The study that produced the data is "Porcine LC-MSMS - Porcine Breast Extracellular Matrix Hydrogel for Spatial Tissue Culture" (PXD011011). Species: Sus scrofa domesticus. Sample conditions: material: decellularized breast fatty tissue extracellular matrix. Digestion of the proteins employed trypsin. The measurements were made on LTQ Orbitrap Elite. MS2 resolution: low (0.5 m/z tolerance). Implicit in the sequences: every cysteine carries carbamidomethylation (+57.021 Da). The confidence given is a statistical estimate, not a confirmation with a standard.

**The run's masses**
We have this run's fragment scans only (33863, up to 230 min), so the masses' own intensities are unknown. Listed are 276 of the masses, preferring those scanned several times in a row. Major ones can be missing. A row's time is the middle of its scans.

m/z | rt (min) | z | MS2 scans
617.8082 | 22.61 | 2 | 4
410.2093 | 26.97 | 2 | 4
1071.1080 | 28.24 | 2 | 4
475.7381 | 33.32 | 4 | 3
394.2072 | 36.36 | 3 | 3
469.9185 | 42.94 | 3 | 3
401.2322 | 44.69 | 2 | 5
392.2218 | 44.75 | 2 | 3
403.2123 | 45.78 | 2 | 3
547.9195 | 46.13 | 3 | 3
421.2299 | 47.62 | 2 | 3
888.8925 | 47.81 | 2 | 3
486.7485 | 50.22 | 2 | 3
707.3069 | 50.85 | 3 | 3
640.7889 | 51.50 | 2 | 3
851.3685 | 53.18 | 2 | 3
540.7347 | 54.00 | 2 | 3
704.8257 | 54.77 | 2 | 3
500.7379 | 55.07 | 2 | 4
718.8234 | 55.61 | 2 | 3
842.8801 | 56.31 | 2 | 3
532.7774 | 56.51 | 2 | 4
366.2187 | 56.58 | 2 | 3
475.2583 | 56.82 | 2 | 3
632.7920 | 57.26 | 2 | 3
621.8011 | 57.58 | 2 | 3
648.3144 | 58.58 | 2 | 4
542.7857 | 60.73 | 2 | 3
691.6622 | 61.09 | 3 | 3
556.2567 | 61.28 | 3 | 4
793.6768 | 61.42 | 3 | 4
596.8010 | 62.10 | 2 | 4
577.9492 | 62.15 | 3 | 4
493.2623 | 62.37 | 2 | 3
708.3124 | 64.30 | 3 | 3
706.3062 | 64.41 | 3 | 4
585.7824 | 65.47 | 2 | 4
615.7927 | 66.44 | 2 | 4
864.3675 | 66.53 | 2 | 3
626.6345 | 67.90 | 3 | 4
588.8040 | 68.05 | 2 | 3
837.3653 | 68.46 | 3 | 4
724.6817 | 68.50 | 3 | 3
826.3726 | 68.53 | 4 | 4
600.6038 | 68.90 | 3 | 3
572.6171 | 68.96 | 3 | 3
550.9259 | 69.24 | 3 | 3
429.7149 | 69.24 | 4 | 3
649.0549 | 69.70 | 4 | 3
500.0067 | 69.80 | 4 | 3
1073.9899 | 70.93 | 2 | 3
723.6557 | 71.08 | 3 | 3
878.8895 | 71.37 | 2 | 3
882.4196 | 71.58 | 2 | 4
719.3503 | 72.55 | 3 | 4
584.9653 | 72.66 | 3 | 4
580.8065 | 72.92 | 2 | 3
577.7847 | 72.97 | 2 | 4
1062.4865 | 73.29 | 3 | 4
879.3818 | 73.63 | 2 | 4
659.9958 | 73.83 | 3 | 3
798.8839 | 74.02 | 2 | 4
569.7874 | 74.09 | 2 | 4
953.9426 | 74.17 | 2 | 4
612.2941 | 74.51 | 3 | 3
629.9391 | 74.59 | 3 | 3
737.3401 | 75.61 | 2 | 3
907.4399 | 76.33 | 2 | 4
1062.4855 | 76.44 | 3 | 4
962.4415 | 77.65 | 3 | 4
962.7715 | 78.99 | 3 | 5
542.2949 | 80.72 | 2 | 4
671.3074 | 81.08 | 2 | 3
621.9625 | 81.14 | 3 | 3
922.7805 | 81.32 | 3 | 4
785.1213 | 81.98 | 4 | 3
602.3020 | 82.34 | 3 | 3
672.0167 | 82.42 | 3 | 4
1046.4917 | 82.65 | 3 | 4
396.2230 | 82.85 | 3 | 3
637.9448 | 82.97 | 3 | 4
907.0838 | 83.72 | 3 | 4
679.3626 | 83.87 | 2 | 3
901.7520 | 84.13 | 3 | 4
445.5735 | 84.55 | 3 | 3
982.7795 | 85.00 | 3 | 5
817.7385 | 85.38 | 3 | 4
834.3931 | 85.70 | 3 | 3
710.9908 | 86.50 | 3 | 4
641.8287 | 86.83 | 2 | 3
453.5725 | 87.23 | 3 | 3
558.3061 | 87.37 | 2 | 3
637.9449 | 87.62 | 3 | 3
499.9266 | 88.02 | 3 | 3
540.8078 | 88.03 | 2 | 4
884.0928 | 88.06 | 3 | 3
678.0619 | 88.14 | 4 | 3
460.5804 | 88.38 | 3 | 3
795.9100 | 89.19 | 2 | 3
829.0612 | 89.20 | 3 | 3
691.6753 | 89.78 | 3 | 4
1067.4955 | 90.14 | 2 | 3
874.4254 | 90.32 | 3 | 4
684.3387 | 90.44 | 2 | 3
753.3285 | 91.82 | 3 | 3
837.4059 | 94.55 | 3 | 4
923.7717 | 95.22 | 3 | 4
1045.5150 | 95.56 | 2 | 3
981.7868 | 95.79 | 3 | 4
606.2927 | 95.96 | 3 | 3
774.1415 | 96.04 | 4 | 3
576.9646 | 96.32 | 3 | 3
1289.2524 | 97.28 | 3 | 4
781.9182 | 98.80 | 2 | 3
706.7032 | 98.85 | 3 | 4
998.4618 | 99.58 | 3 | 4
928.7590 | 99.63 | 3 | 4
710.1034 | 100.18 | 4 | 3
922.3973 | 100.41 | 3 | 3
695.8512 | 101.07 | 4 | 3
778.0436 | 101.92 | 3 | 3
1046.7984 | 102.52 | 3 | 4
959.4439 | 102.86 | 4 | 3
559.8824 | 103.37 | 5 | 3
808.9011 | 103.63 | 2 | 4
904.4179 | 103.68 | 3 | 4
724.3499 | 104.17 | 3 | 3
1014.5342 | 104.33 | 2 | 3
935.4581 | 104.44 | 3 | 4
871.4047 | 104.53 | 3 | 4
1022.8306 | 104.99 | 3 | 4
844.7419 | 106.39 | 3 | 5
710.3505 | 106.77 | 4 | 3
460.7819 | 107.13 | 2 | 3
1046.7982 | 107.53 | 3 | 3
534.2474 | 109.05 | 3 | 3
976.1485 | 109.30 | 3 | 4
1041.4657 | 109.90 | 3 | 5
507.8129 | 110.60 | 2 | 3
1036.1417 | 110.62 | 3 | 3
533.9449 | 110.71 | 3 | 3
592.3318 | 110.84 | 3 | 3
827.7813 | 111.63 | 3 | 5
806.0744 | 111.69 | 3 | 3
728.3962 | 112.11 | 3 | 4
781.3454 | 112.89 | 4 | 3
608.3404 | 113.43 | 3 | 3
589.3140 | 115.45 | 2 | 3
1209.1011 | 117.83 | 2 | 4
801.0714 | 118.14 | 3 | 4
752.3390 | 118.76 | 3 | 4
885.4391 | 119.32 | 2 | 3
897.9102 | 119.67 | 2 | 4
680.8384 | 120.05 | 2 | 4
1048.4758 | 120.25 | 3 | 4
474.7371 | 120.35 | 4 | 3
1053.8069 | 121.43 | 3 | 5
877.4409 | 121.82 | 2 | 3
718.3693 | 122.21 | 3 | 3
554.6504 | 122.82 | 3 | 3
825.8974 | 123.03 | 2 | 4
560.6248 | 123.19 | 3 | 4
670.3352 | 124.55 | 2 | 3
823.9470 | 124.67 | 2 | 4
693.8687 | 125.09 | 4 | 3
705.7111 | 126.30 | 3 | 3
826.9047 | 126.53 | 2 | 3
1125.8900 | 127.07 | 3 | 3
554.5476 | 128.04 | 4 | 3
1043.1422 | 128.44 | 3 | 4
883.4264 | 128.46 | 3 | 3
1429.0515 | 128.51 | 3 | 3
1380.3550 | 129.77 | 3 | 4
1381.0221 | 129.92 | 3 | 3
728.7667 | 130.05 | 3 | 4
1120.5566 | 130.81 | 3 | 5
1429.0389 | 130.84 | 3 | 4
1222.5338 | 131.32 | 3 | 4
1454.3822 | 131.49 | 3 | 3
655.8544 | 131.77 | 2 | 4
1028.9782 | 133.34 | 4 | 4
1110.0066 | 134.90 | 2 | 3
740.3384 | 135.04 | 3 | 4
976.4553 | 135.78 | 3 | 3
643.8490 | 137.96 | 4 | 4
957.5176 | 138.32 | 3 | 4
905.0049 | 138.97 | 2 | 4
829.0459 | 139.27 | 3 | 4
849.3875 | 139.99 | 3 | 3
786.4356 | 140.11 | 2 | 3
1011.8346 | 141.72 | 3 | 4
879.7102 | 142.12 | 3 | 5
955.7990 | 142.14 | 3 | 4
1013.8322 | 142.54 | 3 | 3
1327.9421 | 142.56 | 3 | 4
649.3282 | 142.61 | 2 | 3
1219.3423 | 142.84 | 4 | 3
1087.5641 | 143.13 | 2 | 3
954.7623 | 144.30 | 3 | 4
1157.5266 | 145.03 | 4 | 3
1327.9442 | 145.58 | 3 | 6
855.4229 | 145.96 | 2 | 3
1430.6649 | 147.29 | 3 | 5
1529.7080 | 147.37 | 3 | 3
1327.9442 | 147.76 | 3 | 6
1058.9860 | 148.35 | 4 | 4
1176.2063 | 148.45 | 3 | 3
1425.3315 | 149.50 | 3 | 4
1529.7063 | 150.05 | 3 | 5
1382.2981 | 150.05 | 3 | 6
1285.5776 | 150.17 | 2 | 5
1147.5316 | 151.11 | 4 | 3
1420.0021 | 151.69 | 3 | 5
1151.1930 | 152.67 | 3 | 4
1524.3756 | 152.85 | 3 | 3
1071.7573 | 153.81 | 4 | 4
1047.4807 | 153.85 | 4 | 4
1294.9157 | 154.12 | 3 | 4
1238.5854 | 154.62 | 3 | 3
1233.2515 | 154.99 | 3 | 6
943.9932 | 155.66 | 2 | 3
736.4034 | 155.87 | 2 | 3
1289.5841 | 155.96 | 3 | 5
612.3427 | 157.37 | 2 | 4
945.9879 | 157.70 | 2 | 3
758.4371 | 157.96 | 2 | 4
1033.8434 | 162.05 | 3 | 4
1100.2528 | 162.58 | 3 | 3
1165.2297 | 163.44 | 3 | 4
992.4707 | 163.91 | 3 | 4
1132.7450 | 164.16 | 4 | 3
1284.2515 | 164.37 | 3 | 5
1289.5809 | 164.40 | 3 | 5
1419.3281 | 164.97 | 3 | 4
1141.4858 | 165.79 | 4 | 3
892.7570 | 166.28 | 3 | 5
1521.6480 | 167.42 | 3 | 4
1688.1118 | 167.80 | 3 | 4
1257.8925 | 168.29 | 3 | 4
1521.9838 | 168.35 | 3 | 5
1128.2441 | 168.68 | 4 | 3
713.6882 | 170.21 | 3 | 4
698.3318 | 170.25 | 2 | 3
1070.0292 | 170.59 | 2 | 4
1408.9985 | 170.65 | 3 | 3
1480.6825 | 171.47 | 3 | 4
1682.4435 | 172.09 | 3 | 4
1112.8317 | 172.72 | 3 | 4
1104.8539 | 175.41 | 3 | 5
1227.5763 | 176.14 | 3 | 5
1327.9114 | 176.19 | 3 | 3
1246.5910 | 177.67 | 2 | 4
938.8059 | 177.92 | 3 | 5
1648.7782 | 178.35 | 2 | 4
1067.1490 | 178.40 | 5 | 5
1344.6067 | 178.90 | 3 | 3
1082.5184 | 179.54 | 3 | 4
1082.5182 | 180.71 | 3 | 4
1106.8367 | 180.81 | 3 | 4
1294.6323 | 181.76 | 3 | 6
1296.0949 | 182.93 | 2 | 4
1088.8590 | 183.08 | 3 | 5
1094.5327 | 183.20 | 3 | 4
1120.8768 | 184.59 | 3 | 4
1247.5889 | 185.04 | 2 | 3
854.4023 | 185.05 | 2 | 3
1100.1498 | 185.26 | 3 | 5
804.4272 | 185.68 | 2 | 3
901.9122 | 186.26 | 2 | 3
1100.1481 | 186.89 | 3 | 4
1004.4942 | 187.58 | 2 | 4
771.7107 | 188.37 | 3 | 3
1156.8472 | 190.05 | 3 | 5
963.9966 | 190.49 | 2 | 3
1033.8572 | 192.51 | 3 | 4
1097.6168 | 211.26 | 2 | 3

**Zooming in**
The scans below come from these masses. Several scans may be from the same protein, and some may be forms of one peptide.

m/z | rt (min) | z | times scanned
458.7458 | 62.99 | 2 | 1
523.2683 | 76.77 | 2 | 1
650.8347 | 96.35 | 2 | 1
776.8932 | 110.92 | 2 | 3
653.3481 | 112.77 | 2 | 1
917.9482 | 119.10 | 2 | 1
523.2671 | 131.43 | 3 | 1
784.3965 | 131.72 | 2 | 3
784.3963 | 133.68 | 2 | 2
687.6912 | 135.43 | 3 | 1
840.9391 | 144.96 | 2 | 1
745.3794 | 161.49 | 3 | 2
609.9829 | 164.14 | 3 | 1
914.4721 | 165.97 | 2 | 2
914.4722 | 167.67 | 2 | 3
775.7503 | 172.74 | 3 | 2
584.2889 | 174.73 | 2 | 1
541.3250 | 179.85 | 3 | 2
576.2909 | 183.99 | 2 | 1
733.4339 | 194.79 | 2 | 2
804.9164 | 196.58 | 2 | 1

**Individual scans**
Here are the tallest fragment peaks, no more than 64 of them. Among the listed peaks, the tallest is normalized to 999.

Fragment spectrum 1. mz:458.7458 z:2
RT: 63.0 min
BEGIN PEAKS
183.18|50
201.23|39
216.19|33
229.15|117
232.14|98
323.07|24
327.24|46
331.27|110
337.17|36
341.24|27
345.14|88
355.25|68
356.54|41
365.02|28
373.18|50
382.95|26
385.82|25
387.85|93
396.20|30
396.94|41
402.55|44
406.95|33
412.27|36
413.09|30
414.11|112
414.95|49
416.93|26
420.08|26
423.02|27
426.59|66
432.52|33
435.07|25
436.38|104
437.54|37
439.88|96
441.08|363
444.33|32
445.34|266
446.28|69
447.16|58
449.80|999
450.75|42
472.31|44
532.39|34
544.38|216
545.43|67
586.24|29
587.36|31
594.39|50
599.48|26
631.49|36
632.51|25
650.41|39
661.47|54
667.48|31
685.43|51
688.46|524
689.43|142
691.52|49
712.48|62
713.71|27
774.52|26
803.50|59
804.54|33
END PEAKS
Peak annotations:
232.14: y(2) +GR
331.27: y(3) +V
445.34: y(4) +N
544.38: y(5) +V
631.49: y(6) +S
688.46: y(7) +G
803.50: y(8) +D
229.15: b(2) +LD
373.18: b(4) +GS
472.31: b(5) +V
586.24: b(6) +N
685.43: b(7) +V
355.25: b(4)-H2O
667.48: b(7)-H2O
201.23: a(2)
444.33: a(5)
345.14: y(7)^2 or a(4)
449.80: parent-H2O^2
446.28: y(4) iso1
545.43: y(5) iso1
689.43: y(7) iso1
804.54: y(8) iso1
Assignment: LDGSVNVGR 99%

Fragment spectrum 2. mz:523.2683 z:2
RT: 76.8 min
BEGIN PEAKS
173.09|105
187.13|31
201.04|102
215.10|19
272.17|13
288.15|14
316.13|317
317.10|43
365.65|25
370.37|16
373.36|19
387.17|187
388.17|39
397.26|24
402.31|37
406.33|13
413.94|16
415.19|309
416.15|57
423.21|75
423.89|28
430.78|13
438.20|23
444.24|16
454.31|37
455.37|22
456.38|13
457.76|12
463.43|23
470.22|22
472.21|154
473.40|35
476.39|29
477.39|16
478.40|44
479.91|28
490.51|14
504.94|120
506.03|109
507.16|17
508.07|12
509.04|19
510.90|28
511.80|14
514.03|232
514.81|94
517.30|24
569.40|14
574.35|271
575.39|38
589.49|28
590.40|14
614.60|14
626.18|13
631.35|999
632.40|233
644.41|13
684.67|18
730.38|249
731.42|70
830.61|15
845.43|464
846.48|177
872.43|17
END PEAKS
Peak annotations:
402.31: y(3) +NIR
517.30: y(4) +D
574.35: y(5) +G
631.35: y(6) +G
730.38: y(7) +V
365.65: y(7)^2
845.43: y(8) +D
423.21: y(8)^2
479.91: y(9)^2 +L
201.04: b(2) +SL
316.13: b(3) +D
415.19: b(4) +V
472.21: b(5) +G
397.26: b(4)-H2O
454.31: b(5)-H2O
173.09: a(2)
387.17: a(4)
514.03: parent-H2O^2
416.15: b(4) iso1
473.40: b(5) iso1
575.39: y(5) iso1
632.40: y(6) iso1
731.42: y(7) iso1
846.48: y(8) iso1
Assignment: SLDVGGDNIR 99%

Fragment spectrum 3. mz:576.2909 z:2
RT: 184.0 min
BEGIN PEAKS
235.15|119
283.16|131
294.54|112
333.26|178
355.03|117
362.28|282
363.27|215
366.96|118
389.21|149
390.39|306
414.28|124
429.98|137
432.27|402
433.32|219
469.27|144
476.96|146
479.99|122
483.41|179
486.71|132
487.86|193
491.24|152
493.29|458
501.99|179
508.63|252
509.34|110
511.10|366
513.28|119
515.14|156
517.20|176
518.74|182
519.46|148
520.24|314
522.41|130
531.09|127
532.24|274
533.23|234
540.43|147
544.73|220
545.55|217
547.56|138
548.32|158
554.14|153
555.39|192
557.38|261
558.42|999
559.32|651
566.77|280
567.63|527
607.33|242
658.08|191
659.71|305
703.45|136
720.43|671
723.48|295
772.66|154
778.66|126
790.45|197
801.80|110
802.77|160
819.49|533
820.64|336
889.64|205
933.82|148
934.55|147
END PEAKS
Peak annotations:
333.26: y(3) +NSL
432.27: y(4) +V
790.45: y(7) +MNL
889.64: y(8) +V
362.28: b(3) +DFV
493.29: b(4) +M
607.33: b(5) +N
720.43: b(6) +L
819.49: b(7) +V
414.28: y(4)-H2O
235.15: a(2)
567.63: parent-H2O^2
820.64: b(7) iso1
Assignment: DFVMNLVNSL 99%

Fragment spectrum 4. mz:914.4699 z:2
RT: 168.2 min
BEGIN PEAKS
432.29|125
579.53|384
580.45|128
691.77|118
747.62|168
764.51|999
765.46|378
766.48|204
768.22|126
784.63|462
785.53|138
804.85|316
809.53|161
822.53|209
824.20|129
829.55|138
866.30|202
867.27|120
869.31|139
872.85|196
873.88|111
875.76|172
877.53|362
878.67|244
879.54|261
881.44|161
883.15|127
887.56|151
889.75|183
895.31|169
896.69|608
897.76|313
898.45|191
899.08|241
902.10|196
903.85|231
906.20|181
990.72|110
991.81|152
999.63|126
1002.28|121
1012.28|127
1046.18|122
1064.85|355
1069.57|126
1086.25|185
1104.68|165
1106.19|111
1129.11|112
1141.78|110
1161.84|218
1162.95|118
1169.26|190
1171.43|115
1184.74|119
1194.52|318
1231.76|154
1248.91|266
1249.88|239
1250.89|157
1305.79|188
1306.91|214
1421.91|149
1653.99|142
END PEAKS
Peak annotations:
432.29: y(4)
579.53: y(5) +F
764.51: y(7) +GQ
877.53: y(8) +L
990.72: y(9) +L
1161.84: y(11) +GN
1248.91: y(12) +S
1305.79: y(13) +G
784.63: y(15)^2 +FD
1064.85: b(10)
1653.99: b(16)
747.62: y(7)-NH3
1104.68: y(10) or b(11)-NH3
1231.76: b(12)-H2O or y(12)-NH3
765.46: y(7) iso1
878.67: y(8) iso1
1162.95: y(11) iso1
Assignment: FLFDGSGNLLGQFSAVR 99%

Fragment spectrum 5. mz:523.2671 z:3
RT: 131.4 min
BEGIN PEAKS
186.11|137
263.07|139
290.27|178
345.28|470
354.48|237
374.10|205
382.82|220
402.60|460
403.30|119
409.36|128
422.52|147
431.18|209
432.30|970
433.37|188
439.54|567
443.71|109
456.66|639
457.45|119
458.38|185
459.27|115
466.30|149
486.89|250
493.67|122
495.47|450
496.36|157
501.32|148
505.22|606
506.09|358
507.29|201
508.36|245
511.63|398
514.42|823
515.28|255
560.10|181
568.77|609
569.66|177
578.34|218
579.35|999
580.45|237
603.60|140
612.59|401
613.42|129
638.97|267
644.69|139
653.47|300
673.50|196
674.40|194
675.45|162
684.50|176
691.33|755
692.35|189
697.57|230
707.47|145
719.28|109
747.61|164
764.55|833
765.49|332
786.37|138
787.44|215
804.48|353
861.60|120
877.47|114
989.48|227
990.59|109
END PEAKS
Against scan 4, this peptide measures about 260.15 Da lighter. The peaks in common include that scan's y(4), y(5), y(7) and y(8). Shifted by that mass: scan 4's b(10) to 804.48 (b(8) here).
Peak annotations:
345.28: y(3) +AVR
432.30: y(4) +S
579.35: y(5) +F
707.47: y(6) +Q
354.48: y(6)^2
764.55: y(7) +G
382.82: y(7)^2
877.47: y(8) +L
439.54: y(8)^2
653.47: y(13)^2
263.07: b(2) +FD
578.34: b(6)
691.33: b(7) +L
804.48: b(8) +L
402.60: b(8)^2
861.60: b(9) +G
431.18: b(9)^2
989.48: b(10) +Q
495.47: b(10)^2
568.77: b(11)^2 +F
612.59: b(12)^2 +S
697.57: b(14)^2 +AV
786.37: b(8)-H2O
638.97: b(13)-H2O^2
433.37: y(4) iso1
580.45: y(5) iso1
692.35: b(7) iso1
765.49: y(7) iso1
Assignment: FDGSGNLLGQFSAVR 99%

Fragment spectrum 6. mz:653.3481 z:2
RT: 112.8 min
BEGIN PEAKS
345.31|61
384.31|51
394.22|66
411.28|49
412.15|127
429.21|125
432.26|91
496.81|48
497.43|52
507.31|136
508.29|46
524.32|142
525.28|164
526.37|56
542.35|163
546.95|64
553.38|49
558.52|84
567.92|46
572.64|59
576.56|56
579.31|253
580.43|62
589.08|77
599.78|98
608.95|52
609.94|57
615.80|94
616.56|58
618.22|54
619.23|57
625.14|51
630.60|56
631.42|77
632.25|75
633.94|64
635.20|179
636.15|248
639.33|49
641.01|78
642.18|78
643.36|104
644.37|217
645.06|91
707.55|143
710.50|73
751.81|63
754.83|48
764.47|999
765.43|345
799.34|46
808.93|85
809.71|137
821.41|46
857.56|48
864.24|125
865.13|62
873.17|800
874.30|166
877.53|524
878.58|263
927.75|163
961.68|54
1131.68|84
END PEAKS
Relative to scan 5, the neutral mass is about 262.10 Da lighter. Recurring here: scan 5's y(3), y(4), y(5), y(6), y(7) and y(8). Shifted by that mass: that scan's b(7) to 429.21 (b(5) here), b(8) to 542.35 (b(6) here).
Peak annotations:
345.31: y(3) +AVR
432.26: y(4) +S
579.31: y(5) +F
707.55: y(6) +Q
764.47: y(7) +G
877.53: y(8) +L
429.21: b(5)
542.35: b(6) +L
1131.68: b(12)
411.28: b(5)-H2O
412.15: b(5)-NH3
524.32: b(6)-H2O
525.28: b(6)-NH3
644.37: parent-H2O^2
526.37: b(6)-NH3 iso1
580.43: y(5) iso1
765.43: y(7) iso1
878.58: y(8) iso1
Assignment: GSGNLLGQFSAVR 99%

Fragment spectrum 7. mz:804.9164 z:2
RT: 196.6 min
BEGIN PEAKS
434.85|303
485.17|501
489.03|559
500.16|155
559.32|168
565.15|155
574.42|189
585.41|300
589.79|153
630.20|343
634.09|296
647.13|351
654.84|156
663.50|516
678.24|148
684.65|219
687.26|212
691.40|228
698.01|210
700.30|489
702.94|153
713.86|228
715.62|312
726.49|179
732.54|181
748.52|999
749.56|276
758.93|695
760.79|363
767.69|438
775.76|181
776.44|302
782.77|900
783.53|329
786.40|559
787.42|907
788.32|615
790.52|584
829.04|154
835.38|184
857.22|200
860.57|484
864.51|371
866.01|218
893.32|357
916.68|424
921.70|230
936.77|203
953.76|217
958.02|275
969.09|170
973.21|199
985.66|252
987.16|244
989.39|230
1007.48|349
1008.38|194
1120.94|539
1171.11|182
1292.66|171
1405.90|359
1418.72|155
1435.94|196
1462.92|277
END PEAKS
Peak annotations:
860.57: y(9)
1007.48: y(10) +F
1120.94: y(11) +L
864.51: b(7)
921.70: b(8) +G
1292.66: b(12)
1405.90: b(13) +L
1462.92: b(14) +G
574.42: a(5)
1008.38: y(10) iso1
Assignment: DILFLFDGSGNLLGQ 90%

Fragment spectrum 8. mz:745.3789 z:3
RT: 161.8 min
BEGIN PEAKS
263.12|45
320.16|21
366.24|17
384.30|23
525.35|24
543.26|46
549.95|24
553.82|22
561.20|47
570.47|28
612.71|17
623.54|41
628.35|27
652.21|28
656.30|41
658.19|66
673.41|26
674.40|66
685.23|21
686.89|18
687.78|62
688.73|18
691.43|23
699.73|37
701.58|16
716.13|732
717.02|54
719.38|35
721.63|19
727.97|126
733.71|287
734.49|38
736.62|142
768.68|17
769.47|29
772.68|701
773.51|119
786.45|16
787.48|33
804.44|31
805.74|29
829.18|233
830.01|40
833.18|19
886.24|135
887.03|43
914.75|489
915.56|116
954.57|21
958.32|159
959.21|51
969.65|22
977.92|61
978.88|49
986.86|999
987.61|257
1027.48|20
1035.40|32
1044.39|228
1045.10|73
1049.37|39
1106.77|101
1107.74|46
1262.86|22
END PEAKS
Relative to scan 5, the neutral mass is about 666.34 Da heavier. The peaks in common include that scan's b(2), b(7) and b(8). Shifted by that mass, divided by the ion's charge: scan 5's y(7)^2 to 716.13 (y(12)^2 here), y(8)^2 to 772.68 (y(13)^2 here), y(13)^2 to 986.86 (y(18)^2 here).
Peak annotations:
570.47: y(4)
685.23: y(5) +D
623.54: y(10)^2
716.13: y(12)^2 +GQ
772.68: y(13)^2 +L
829.18: y(14)^2 +L
886.24: y(15)^2 +N
914.75: y(16)^2 +G
958.32: y(17)^2 +S
986.86: y(18)^2 +G
263.12: b(2) +FD
320.16: b(3) +G
691.43: b(7)
804.44: b(8) +L
561.20: b(6)-NH3
1044.39: y(19)^2 or b(19)^2
Assignment: FDGSGNLLGQFSAVRDFLYK 99%

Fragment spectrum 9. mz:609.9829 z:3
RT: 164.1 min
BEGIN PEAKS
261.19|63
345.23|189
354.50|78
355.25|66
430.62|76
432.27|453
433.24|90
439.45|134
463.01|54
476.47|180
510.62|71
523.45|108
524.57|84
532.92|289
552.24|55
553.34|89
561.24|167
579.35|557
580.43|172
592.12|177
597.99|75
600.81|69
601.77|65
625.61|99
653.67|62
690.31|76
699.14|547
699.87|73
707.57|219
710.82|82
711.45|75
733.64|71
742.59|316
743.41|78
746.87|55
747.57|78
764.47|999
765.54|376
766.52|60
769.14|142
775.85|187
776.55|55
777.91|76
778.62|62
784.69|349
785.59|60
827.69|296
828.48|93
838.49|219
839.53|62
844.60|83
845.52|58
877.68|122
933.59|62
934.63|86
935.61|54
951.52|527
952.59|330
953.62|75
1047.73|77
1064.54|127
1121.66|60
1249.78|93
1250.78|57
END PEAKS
Same neutral mass as scan 4, at another charge, but 4 min earlier. The peaks in common include that scan's b(10), y(4), y(5), y(7), y(8) and y(15)^2.
Peak annotations:
345.23: y(3) +AVR
432.27: y(4) +S
579.35: y(5) +F
707.57: y(6) +Q
354.50: y(6)^2
764.47: y(7) +G
877.68: y(8) +L
439.45: y(8)^2
653.67: y(13)^2
710.82: y(14)^2 +D
784.69: y(15)^2 +F
261.19: b(2) +FL
523.45: b(4) +FD
838.49: b(8)
951.52: b(9) +L
476.47: b(9)^2
1064.54: b(10) +L
532.92: b(10)^2
1121.66: b(11) +G
1249.78: b(12) +Q
625.61: b(12)^2
699.14: b(13)^2 +F
742.59: b(14)^2 +S
777.91: b(15)^2 +A
827.69: b(16)^2 +V
933.59: b(9)-H2O
769.14: b(15)-H2O^2
561.24: b(11)^2 or y(5)-H2O
433.24: y(4) iso1
765.54: y(7) iso1
839.53: b(8) iso1
952.59: b(9) iso1
1250.78: b(12) iso1
Assignment: FLFDGSGNLLGQFSAVR 99%

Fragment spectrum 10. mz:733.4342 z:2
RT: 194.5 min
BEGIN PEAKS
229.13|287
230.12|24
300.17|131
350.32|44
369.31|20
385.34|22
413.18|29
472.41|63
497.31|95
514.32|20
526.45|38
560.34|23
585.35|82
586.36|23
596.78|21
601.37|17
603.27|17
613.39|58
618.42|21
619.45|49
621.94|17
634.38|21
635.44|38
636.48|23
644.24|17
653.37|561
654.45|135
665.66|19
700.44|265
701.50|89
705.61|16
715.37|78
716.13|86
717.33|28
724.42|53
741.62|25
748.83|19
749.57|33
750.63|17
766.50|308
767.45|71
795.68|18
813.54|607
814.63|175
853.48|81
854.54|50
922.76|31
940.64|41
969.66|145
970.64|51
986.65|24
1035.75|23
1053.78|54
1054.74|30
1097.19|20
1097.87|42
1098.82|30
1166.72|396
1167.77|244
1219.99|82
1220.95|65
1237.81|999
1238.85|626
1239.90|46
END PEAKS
Peak annotations:
229.13: y(2) +PL
300.17: y(3) +A
413.18: y(4) +L
526.45: y(5) +L
613.39: y(6) +S
700.44: y(7) +S
813.54: y(8) +L
969.66: y(10) +GV
369.31: b(4)
497.31: b(5) +Q
653.37: b(7) +GV
766.50: b(8) +L
853.48: b(9) +S
940.64: b(10) +S
1166.72: b(12) +LL
1237.81: b(13) +A
635.44: b(7)-H2O
749.57: b(8)-NH3
1035.75: b(11)-H2O
724.42: parent-H2O^2
654.45: b(7) iso1
701.50: y(7) iso1
750.63: b(8)-NH3 iso1
767.45: b(8) iso1
814.63: y(8) iso1
854.54: b(9) iso1
970.64: y(10) iso1
1167.77: b(12) iso1
1238.85: b(13) iso1
Assignment: ASPLQGVLSSLLAPL 99%

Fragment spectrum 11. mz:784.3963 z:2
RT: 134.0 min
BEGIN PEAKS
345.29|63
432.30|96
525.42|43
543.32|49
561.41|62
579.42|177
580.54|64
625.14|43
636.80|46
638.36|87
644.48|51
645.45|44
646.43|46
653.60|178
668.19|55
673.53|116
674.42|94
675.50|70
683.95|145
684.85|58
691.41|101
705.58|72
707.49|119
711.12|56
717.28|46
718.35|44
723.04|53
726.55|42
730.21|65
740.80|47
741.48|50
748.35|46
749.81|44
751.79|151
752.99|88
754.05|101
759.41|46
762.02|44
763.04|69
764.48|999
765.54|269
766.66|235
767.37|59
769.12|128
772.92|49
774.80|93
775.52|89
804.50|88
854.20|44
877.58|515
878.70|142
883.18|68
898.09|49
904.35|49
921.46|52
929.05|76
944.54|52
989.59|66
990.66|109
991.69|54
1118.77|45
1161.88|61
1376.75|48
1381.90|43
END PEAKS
Same neutral mass as scan 5, at another charge, but 3 min later. Recurring here: scan 5's b(10), y(3), y(4), y(5), y(6), y(7), y(8) and y(13)^2.
Peak annotations:
345.29: y(3) +AVR
432.30: y(4) +S
579.42: y(5) +F
707.49: y(6) +Q
764.48: y(7) +G
877.58: y(8) +L
990.66: y(9) +L
653.60: y(13)^2
711.12: y(14)^2 +D
691.41: b(7)
804.50: b(8) +L
989.59: b(10) +GQ
673.53: b(7)-H2O
1376.75: b(14)-NH3
775.52: parent-H2O^2
580.54: y(5) iso1
765.54: y(7) iso1
878.70: y(8) iso1
991.69: y(9) iso1
Assignment: FDGSGNLLGQFSAVR 99%

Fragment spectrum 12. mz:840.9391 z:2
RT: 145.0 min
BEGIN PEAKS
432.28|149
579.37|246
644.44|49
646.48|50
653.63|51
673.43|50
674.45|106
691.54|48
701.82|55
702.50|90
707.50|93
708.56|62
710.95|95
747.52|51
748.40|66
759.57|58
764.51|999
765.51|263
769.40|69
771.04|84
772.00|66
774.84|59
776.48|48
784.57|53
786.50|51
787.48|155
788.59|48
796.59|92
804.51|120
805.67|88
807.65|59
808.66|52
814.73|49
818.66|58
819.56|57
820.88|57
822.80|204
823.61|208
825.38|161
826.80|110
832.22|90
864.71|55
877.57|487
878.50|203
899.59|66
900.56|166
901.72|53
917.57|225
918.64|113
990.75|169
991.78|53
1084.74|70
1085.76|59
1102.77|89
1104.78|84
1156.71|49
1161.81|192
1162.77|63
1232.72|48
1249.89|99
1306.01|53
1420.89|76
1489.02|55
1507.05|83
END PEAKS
Against scan 5, the neutral mass is about 113.08 Da heavier. Shared peaks include that scan's y(4), y(5), y(6), y(7), y(8) and y(13)^2. Shifted by that mass: scan 5's b(6) to 691.54 (b(7) here), b(7) to 804.51 (b(8) here), b(8) to 917.57 (b(9) here), b(10) to 1102.77 (b(11) here).
Peak annotations:
432.28: y(4)
579.37: y(5) +F
707.50: y(6) +Q
764.51: y(7) +G
877.57: y(8) +L
990.75: y(9) +L
1104.78: y(10) +N
1161.81: y(11) +G
653.63: y(13)^2 +GS
1420.89: y(14) +D
710.95: y(14)^2
784.57: y(15)^2 +F
691.54: b(7)
804.51: b(8) +L
917.57: b(9) +L
1102.77: b(11) +GQ
1249.89: b(12) +F
1507.05: b(15) +SAV
747.52: y(7)-NH3
673.43: b(7)-H2O
674.45: b(7)-NH3
786.50: b(8)-H2O
787.48: b(8)-NH3
899.59: b(9)-H2O
900.56: b(9)-NH3
1084.74: b(11)-H2O
1232.72: b(12)-NH3
1489.02: b(15)-H2O
776.48: a(8)
832.22: parent-H2O^2
765.51: y(7) iso1
788.59: b(8)-NH3 iso1
878.50: y(8) iso1
901.72: b(9)-NH3 iso1
918.64: b(9) iso1
991.78: y(9) iso1
1162.77: y(11) iso1
Assignment: LFDGSGNLLGQFSAVR 99%

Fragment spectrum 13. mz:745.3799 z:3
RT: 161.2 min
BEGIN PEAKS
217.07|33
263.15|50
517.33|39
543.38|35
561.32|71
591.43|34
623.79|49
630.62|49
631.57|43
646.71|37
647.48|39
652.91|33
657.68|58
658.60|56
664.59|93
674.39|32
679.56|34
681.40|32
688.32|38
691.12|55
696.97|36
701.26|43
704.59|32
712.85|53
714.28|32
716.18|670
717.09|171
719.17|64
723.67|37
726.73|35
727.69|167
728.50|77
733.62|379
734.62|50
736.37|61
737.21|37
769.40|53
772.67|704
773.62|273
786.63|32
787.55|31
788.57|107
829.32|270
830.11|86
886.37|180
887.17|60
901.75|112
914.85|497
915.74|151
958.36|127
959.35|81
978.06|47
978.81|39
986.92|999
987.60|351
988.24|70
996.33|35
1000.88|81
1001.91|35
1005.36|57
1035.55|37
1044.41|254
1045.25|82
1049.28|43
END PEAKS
Same precursor as scan 8. Shared peaks include that scan's b(2), y(12)^2, y(13)^2, y(14)^2, y(15)^2, y(16)^2, y(17)^2 and y(18)^2.
Peak annotations:
716.18: y(12)^2
772.67: y(13)^2 +L
829.32: y(14)^2 +L
886.37: y(15)^2 +N
914.85: y(16)^2 +G
958.36: y(17)^2 +S
986.92: y(18)^2 +G
263.15: b(2) +FD
1044.41: b(19)^2 or y(19)^2
Assignment: FDGSGNLLGQFSAVRDFLYK 90%

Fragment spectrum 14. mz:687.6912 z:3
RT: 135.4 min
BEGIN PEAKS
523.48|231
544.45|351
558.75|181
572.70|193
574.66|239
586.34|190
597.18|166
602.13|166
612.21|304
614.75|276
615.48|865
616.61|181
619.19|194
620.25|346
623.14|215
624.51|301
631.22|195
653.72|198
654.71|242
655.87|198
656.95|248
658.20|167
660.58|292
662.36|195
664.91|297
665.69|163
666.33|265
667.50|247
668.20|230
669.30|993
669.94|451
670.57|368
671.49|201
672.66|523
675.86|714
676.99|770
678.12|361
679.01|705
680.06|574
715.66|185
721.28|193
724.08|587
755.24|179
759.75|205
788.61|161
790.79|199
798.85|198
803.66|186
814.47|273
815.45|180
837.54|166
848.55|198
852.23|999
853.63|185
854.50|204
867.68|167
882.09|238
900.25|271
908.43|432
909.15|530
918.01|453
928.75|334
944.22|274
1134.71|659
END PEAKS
Peak annotations:
544.45: y(5)
615.48: y(6) +A
814.47: y(8) +QA
755.24: y(14)^2
803.66: y(15)^2 +P
867.68: y(17)^2 +AG
918.01: y(18)^2 +T
1134.71: b(11)
624.51: b(12)^2 +L
724.08: b(14)^2 +QA
759.75: b(15)^2 +A
852.23: b(17)^2 +NA
908.43: b(18)^2 +L
944.22: b(19)^2 +A
616.61: y(6) iso1
815.45: y(8) iso1
Assignment: LLTAGPSEDSYLQAANALAR 90%

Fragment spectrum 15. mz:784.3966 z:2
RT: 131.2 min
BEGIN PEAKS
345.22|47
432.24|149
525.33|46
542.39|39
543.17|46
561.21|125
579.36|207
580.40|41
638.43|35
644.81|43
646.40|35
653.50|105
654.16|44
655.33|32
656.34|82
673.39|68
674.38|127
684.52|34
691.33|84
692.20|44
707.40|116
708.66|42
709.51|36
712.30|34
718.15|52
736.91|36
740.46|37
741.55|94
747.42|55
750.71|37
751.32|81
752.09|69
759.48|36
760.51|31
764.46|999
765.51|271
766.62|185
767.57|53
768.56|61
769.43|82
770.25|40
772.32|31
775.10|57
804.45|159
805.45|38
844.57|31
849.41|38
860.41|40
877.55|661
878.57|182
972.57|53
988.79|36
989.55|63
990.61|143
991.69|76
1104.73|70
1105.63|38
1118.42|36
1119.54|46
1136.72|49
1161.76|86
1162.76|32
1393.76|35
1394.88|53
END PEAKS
The same precursor as scan 11, but 3 min earlier. Shared peaks include that scan's y(3), y(4), y(5), y(6), y(7), y(8), y(9) and y(13)^2.
Peak annotations:
345.22: y(3) +AVR
432.24: y(4) +S
579.36: y(5) +F
707.40: y(6) +Q
764.46: y(7) +G
877.55: y(8) +L
990.61: y(9) +L
1104.73: y(10) +N
1161.76: y(11) +G
653.50: y(13)^2 +GS
691.33: b(7)
804.45: b(8) +L
989.55: b(10) +GQ
1136.72: b(11) +F
1393.76: b(14) +SAV
747.42: y(7)-NH3
561.21: b(6)-NH3
673.39: b(7)-H2O
674.38: b(7)-NH3
1119.54: b(11)-NH3
580.40: y(5) iso1
692.20: b(7) iso1
765.51: y(7) iso1
805.45: b(8) iso1
878.57: y(8) iso1
991.69: y(9) iso1
1105.63: y(10) iso1
1162.76: y(11) iso1
Assignment: FDGSGNLLGQFSAVR 99%

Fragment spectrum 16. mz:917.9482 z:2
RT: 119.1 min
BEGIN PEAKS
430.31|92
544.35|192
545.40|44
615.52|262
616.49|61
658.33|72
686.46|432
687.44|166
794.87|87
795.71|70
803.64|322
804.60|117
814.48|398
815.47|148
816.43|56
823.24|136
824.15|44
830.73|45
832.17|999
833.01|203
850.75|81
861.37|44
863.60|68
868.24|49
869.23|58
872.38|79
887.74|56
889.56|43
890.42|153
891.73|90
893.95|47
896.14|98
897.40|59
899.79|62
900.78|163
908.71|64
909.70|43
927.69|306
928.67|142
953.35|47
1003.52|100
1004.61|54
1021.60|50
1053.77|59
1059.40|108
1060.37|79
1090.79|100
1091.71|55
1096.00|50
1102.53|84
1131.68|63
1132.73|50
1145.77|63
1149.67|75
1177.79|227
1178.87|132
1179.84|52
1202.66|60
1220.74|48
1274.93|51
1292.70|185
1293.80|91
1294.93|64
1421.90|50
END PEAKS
Relative to scan 14, the neutral mass is about 226.17 Da lighter. The peaks in common include scan 14's y(5), y(6), y(8) and y(15)^2.
Peak annotations:
430.31: y(4)
544.35: y(5) +N
615.52: y(6) +A
686.46: y(7) +A
814.48: y(8) +Q
927.69: y(9) +L
1090.79: y(10) +Y
1177.79: y(11) +S
1292.70: y(12) +D
1421.90: y(13) +E
803.64: y(15)^2 +PS
832.17: y(16)^2 +G
658.33: b(7)
1021.60: b(10) +SYL
1149.67: b(11) +Q
1220.74: b(12) +A
890.42: b(9)-H2O
1003.52: b(10)-H2O
1131.68: b(11)-H2O
1202.66: b(12)-H2O
545.40: y(5) iso1
616.49: y(6) iso1
687.44: y(7) iso1
815.47: y(8) iso1
928.67: y(9) iso1
1004.61: b(10)-H2O iso1
1091.71: y(10) iso1
1132.73: b(11)-H2O iso1
1178.87: y(11) iso1
1293.80: y(12) iso1
Assignment: TAGPSEDSYLQAANALAR 99%

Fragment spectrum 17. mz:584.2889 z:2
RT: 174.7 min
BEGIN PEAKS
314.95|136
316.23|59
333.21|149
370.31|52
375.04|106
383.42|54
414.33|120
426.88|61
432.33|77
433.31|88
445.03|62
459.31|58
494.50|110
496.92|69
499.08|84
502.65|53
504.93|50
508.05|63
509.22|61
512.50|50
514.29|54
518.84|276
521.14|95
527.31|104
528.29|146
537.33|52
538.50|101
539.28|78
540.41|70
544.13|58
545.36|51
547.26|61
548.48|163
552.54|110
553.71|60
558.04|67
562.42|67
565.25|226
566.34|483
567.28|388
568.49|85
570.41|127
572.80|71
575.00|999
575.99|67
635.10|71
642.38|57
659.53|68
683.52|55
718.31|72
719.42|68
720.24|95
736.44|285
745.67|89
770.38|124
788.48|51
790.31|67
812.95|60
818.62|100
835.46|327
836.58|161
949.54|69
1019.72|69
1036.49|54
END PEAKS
Relative to scan 3, this peptide measures about 16.00 Da heavier. The peaks in common include scan 3's y(3) and y(4). Moved by the same mass: that scan's b(6) to 736.44, b(7) to 835.46.
Peak annotations:
333.21: y(3) +NSL
432.33: y(4) +V
659.53: y(6) +NL
736.44: b(6)
835.46: b(7) +V
949.54: b(8) +N
1036.49: b(9) +S
316.23: y(3)-NH3
414.33: y(4)-H2O
527.31: y(5)-H2O
528.29: y(5)-NH3
642.38: y(6)-NH3
788.48: y(7)-H2O
718.31: b(6)-H2O
575.00: parent-H2O^2
836.58: b(7) iso1
Assignment: DFVM(ox)NLVNSL 99%

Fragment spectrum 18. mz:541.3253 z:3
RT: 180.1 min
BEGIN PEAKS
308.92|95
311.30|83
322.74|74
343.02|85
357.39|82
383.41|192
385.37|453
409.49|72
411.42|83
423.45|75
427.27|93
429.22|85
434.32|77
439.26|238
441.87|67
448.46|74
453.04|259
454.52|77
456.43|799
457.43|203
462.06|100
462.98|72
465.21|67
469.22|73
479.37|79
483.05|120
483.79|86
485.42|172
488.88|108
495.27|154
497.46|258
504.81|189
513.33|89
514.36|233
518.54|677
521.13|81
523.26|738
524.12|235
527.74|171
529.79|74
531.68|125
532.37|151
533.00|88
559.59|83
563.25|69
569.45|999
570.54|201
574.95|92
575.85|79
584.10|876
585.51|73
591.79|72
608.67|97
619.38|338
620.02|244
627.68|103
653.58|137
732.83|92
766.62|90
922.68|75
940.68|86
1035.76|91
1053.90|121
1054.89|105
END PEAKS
Compared with scan 10, the neutral mass is about 156.10 Da heavier. Recurring here: that scan's b(5), b(7), b(8) and b(10). Shifted by that mass: that scan's y(2) to 385.37 (y(3) here), y(3) to 456.43 (y(4) here), y(4) to 569.45 (y(5) here).
Peak annotations:
385.37: y(3) +PLR
456.43: y(4) +A
569.45: y(5) +L
429.22: y(8)^2 +SSL
485.42: y(9)^2 +L
627.68: y(12)^2 +QGV
732.83: y(14)^2 +PL
497.46: b(5)
653.58: b(7) +GV
766.62: b(8) +L
427.27: b(9)^2 +S
940.68: b(10) +S
1053.90: b(11) +L
527.74: b(11)^2
584.10: b(12)^2 +L
619.38: b(13)^2 +A
479.37: b(5)-H2O
922.68: b(10)-H2O
462.06: b(10)-H2O^2
1035.76: b(11)-H2O
518.54: b(11)-H2O^2
457.43: y(4) iso1
570.54: y(5) iso1
Assignment: ASPLQGVLSSLLAPLR 99%

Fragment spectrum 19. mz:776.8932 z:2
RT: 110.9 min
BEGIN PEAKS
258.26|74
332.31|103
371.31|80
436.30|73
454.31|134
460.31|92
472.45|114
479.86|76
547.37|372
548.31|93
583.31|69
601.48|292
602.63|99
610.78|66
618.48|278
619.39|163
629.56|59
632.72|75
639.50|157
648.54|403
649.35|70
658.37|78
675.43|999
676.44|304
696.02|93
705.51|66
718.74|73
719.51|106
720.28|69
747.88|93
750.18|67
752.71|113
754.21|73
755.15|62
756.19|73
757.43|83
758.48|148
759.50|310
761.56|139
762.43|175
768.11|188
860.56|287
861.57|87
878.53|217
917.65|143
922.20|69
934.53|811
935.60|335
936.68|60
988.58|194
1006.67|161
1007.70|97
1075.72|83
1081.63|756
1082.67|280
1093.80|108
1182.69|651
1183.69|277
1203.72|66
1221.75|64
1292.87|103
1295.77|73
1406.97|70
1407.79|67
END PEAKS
Peak annotations:
332.31: y(3) +ANK
460.31: y(4) +Q
547.37: y(5) +S
618.48: y(6) +A
675.43: y(7) +G
934.53: y(9) +CV
1081.63: y(10) +F
1182.69: y(11) +T
1295.77: y(12) +L
648.54: y(12)^2
258.26: b(3) +SGI
371.31: b(4) +L
472.45: b(5) +T
878.53: b(8) +FCV
1006.67: b(10) +GA
1221.75: b(12) +SQ
1292.87: b(13) +A
1406.97: b(14) +N
658.37: y(7)-NH3
757.43: y(8)-NH3
639.50: y(12)-H2O^2
696.02: y(13)-H2O^2
454.31: b(5)-H2O
601.48: b(6)-H2O
761.56: b(7)-H2O
860.56: b(8)-H2O
988.58: b(10)-H2O
1203.72: b(12)-H2O
768.11: parent-H2O^2
548.31: y(5) iso1
602.63: b(6)-H2O iso1
676.44: y(7) iso1
861.57: b(8)-H2O iso1
1007.70: b(10) iso1
1082.67: y(10) iso1
1183.69: y(11) iso1
1407.79: b(14) iso1
Assignment: SGILTFCVGASQANK 99%

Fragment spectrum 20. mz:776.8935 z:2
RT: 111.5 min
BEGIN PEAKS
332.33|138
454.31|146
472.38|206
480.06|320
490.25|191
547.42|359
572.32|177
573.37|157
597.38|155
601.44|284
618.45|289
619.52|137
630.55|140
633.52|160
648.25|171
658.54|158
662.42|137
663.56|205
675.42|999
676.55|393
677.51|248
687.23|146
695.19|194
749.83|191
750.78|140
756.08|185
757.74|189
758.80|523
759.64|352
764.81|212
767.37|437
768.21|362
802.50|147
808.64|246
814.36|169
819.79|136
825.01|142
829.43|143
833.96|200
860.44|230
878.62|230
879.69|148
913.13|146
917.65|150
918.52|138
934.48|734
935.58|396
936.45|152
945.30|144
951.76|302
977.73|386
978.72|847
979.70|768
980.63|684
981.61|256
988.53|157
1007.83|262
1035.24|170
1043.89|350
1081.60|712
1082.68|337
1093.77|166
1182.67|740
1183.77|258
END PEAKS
Same precursor as scan 19. Shared peaks include that scan's b(8), y(3), y(5), y(6), y(7), y(9), y(10) and y(11).
Peak annotations:
332.33: y(3) +ANK
547.42: y(5) +SQ
618.45: y(6) +A
675.42: y(7) +G
934.48: y(9) +CV
1081.60: y(10) +F
1182.67: y(11) +T
472.38: b(5)
878.62: b(8) +FCV
1093.77: b(11) +GAS
454.31: b(5)-H2O
601.44: b(6)-H2O
860.44: b(8)-H2O
988.53: b(10)-H2O
676.55: y(7) iso1
879.69: b(8) iso1
1082.68: y(10) iso1
1183.77: y(11) iso1
Assignment: SGILTFCVGASQANK 99%

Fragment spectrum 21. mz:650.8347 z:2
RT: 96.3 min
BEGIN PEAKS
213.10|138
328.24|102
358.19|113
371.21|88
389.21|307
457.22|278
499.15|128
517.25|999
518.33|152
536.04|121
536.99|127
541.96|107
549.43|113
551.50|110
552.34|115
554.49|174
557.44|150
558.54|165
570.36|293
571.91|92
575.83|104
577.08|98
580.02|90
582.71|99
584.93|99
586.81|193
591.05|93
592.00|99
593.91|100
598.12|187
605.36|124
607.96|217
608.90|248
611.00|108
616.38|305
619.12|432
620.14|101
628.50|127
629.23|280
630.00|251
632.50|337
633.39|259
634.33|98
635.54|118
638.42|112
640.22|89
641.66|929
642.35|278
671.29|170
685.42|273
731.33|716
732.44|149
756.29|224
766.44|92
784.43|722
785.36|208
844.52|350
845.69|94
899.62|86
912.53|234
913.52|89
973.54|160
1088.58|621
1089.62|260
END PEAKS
Peak annotations:
389.21: y(4)
517.25: y(5) +K
616.38: y(6) +V
731.33: y(7) +D
844.52: y(8) +L
973.54: y(9) +E
1088.58: y(10) +D
213.10: b(2) +VI
328.24: b(3) +D
457.22: b(4) +E
570.36: b(5) +L
685.42: b(6) +D
784.43: b(7) +V
912.53: b(8) +K
371.21: y(4)-H2O
552.34: b(5)-H2O
766.44: b(7)-H2O
641.66: parent-H2O^2
518.33: y(5) iso1
732.44: y(7) iso1
785.36: b(7) iso1
845.69: y(8) iso1
913.52: b(8) iso1
1089.62: y(10) iso1
Assignment: VIDELDVKPDGT 99%

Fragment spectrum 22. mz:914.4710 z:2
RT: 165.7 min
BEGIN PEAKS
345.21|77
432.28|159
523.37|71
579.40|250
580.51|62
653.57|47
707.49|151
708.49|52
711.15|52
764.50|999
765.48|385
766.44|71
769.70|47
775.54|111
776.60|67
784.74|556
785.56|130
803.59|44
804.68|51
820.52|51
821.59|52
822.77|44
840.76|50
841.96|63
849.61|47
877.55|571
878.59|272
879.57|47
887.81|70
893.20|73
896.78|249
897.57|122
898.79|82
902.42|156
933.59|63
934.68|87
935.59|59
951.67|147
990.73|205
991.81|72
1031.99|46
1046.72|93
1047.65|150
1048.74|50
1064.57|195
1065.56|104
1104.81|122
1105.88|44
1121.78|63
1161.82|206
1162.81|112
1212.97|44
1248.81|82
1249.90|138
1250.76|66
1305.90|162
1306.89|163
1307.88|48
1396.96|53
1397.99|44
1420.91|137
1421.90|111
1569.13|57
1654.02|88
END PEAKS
Same neutral mass as scan 9, at another charge, but 2 min later. The peaks in common include that scan's y(4), y(5), y(6), y(7), y(8), y(13)^2, y(14)^2 and y(15)^2.
Peak annotations:
345.21: y(3) +AVR
432.28: y(4) +S
579.40: y(5) +F
707.49: y(6) +Q
764.50: y(7) +G
877.55: y(8) +L
990.73: y(9) +L
1104.81: y(10) +N
1161.82: y(11) +G
1248.81: y(12) +S
1305.90: y(13) +G
653.57: y(13)^2
1420.91: y(14) +D
711.15: y(14)^2
784.74: y(15)^2 +F
523.37: b(4)
951.67: b(9)
1064.57: b(10) +L
1121.78: b(11) +G
1249.90: b(12) +Q
1396.96: b(13) +F
1654.02: b(16) +SAV
775.54: y(15)-H2O^2
820.52: b(8)-H2O
821.59: b(8)-NH3
933.59: b(9)-H2O
934.68: b(9)-NH3
1046.72: b(10)-H2O
1047.65: b(10)-NH3
708.49: y(6) iso1
765.48: y(7) iso1
878.59: y(8) iso1
935.59: b(9)-NH3 iso1
991.81: y(9) iso1
1048.74: b(10)-NH3 iso1
1065.56: b(10) iso1
1105.88: y(10) iso1
1162.81: y(11) iso1
1250.76: b(12) iso1
1306.89: y(13) iso1
1397.99: b(13) iso1
1421.90: y(14) iso1
Assignment: FLFDGSGNLLGQFSAVR 99%

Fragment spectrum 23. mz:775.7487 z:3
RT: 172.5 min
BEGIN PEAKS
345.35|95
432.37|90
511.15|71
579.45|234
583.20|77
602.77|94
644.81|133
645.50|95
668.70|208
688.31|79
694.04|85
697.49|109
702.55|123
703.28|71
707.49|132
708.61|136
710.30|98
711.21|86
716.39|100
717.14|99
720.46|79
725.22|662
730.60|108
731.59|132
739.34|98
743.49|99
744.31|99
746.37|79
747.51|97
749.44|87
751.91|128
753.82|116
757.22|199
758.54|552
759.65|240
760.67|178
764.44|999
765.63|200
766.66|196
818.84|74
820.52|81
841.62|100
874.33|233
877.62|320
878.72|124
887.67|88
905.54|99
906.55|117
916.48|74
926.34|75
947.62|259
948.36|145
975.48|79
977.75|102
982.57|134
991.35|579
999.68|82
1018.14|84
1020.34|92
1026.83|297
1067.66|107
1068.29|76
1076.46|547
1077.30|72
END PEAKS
Against scan 22, this peptide measures about 497.30 Da heavier. Shared peaks include that scan's y(3), y(4), y(5), y(6), y(7) and y(8).
Peak annotations:
345.35: y(3) +AVR
432.37: y(4) +S
579.45: y(5) +F
707.49: y(6) +Q
764.44: y(7) +G
877.62: y(8) +L
645.50: b(5)
758.54: b(6) +L
511.15: b(8)^2 +FD
583.20: b(10)^2 +GS
668.70: b(12)^2 +GN
725.22: b(13)^2 +L
874.33: b(16)^2 +LGQ
947.62: b(17)^2 +F
991.35: b(18)^2 +S
1026.83: b(19)^2 +A
1076.46: b(20)^2 +V
747.51: y(7)-NH3
905.54: b(7) or y(17)-H2O^2
759.65: b(6) iso1
765.63: y(7) iso1
878.72: y(8) iso1
Assignment: RDILFLFDGSGNLLGQFSAVR 99%

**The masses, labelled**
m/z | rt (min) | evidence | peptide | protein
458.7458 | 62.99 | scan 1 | LDGSVNVGR | COL6A3
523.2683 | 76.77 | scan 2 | SLDVGGDNIR | COL6A3
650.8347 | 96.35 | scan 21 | VIDELDVKPDGT | COL6A3
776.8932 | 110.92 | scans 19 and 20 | SGILTFCVGASQANK | COL6A3
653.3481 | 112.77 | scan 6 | GSGNLLGQFSAVR | COL6A3
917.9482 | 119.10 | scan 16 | TAGPSEDSYLQAANALAR | COL6A3
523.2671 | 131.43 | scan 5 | FDGSGNLLGQFSAVR | COL6A3
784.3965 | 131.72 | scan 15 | FDGSGNLLGQFSAVR | COL6A3
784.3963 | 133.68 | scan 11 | FDGSGNLLGQFSAVR | COL6A3
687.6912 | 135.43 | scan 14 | LLTAGPSEDSYLQAANALAR | COL6A3
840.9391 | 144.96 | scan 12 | LFDGSGNLLGQFSAVR | COL6A3
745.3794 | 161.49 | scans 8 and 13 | FDGSGNLLGQFSAVRDFLYK | COL6A3
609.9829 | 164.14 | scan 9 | FLFDGSGNLLGQFSAVR | COL6A3
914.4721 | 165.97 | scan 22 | FLFDGSGNLLGQFSAVR | COL6A3
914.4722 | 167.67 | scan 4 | FLFDGSGNLLGQFSAVR | COL6A3
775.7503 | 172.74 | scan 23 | RDILFLFDGSGNLLGQFSAVR | COL6A3
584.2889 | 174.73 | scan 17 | DFVM(ox)NLVNSL | COL6A3
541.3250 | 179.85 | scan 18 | ASPLQGVLSSLLAPLR | COL6A3
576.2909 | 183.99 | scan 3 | DFVMNLVNSL | COL6A3
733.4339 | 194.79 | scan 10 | ASPLQGVLSSLLAPL | COL6A3
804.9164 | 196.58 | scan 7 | DILFLFDGSGNLLGQ | COL6A3

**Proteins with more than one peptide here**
- Scans 1, 2, 3, 4, 5, 6, 7, 8, 9, 10, 11, 12, 13, 14, 15, 16, 17, 18, 19, 20, 21, 22 and 23: 16 peptides of Collagen alpha-3(VI) chain (COL6A3, A0A8D1N6W3). These scans cover residues 403-418, 437-445, 453-470, 542-576 and 629-666 of its 2917 residues.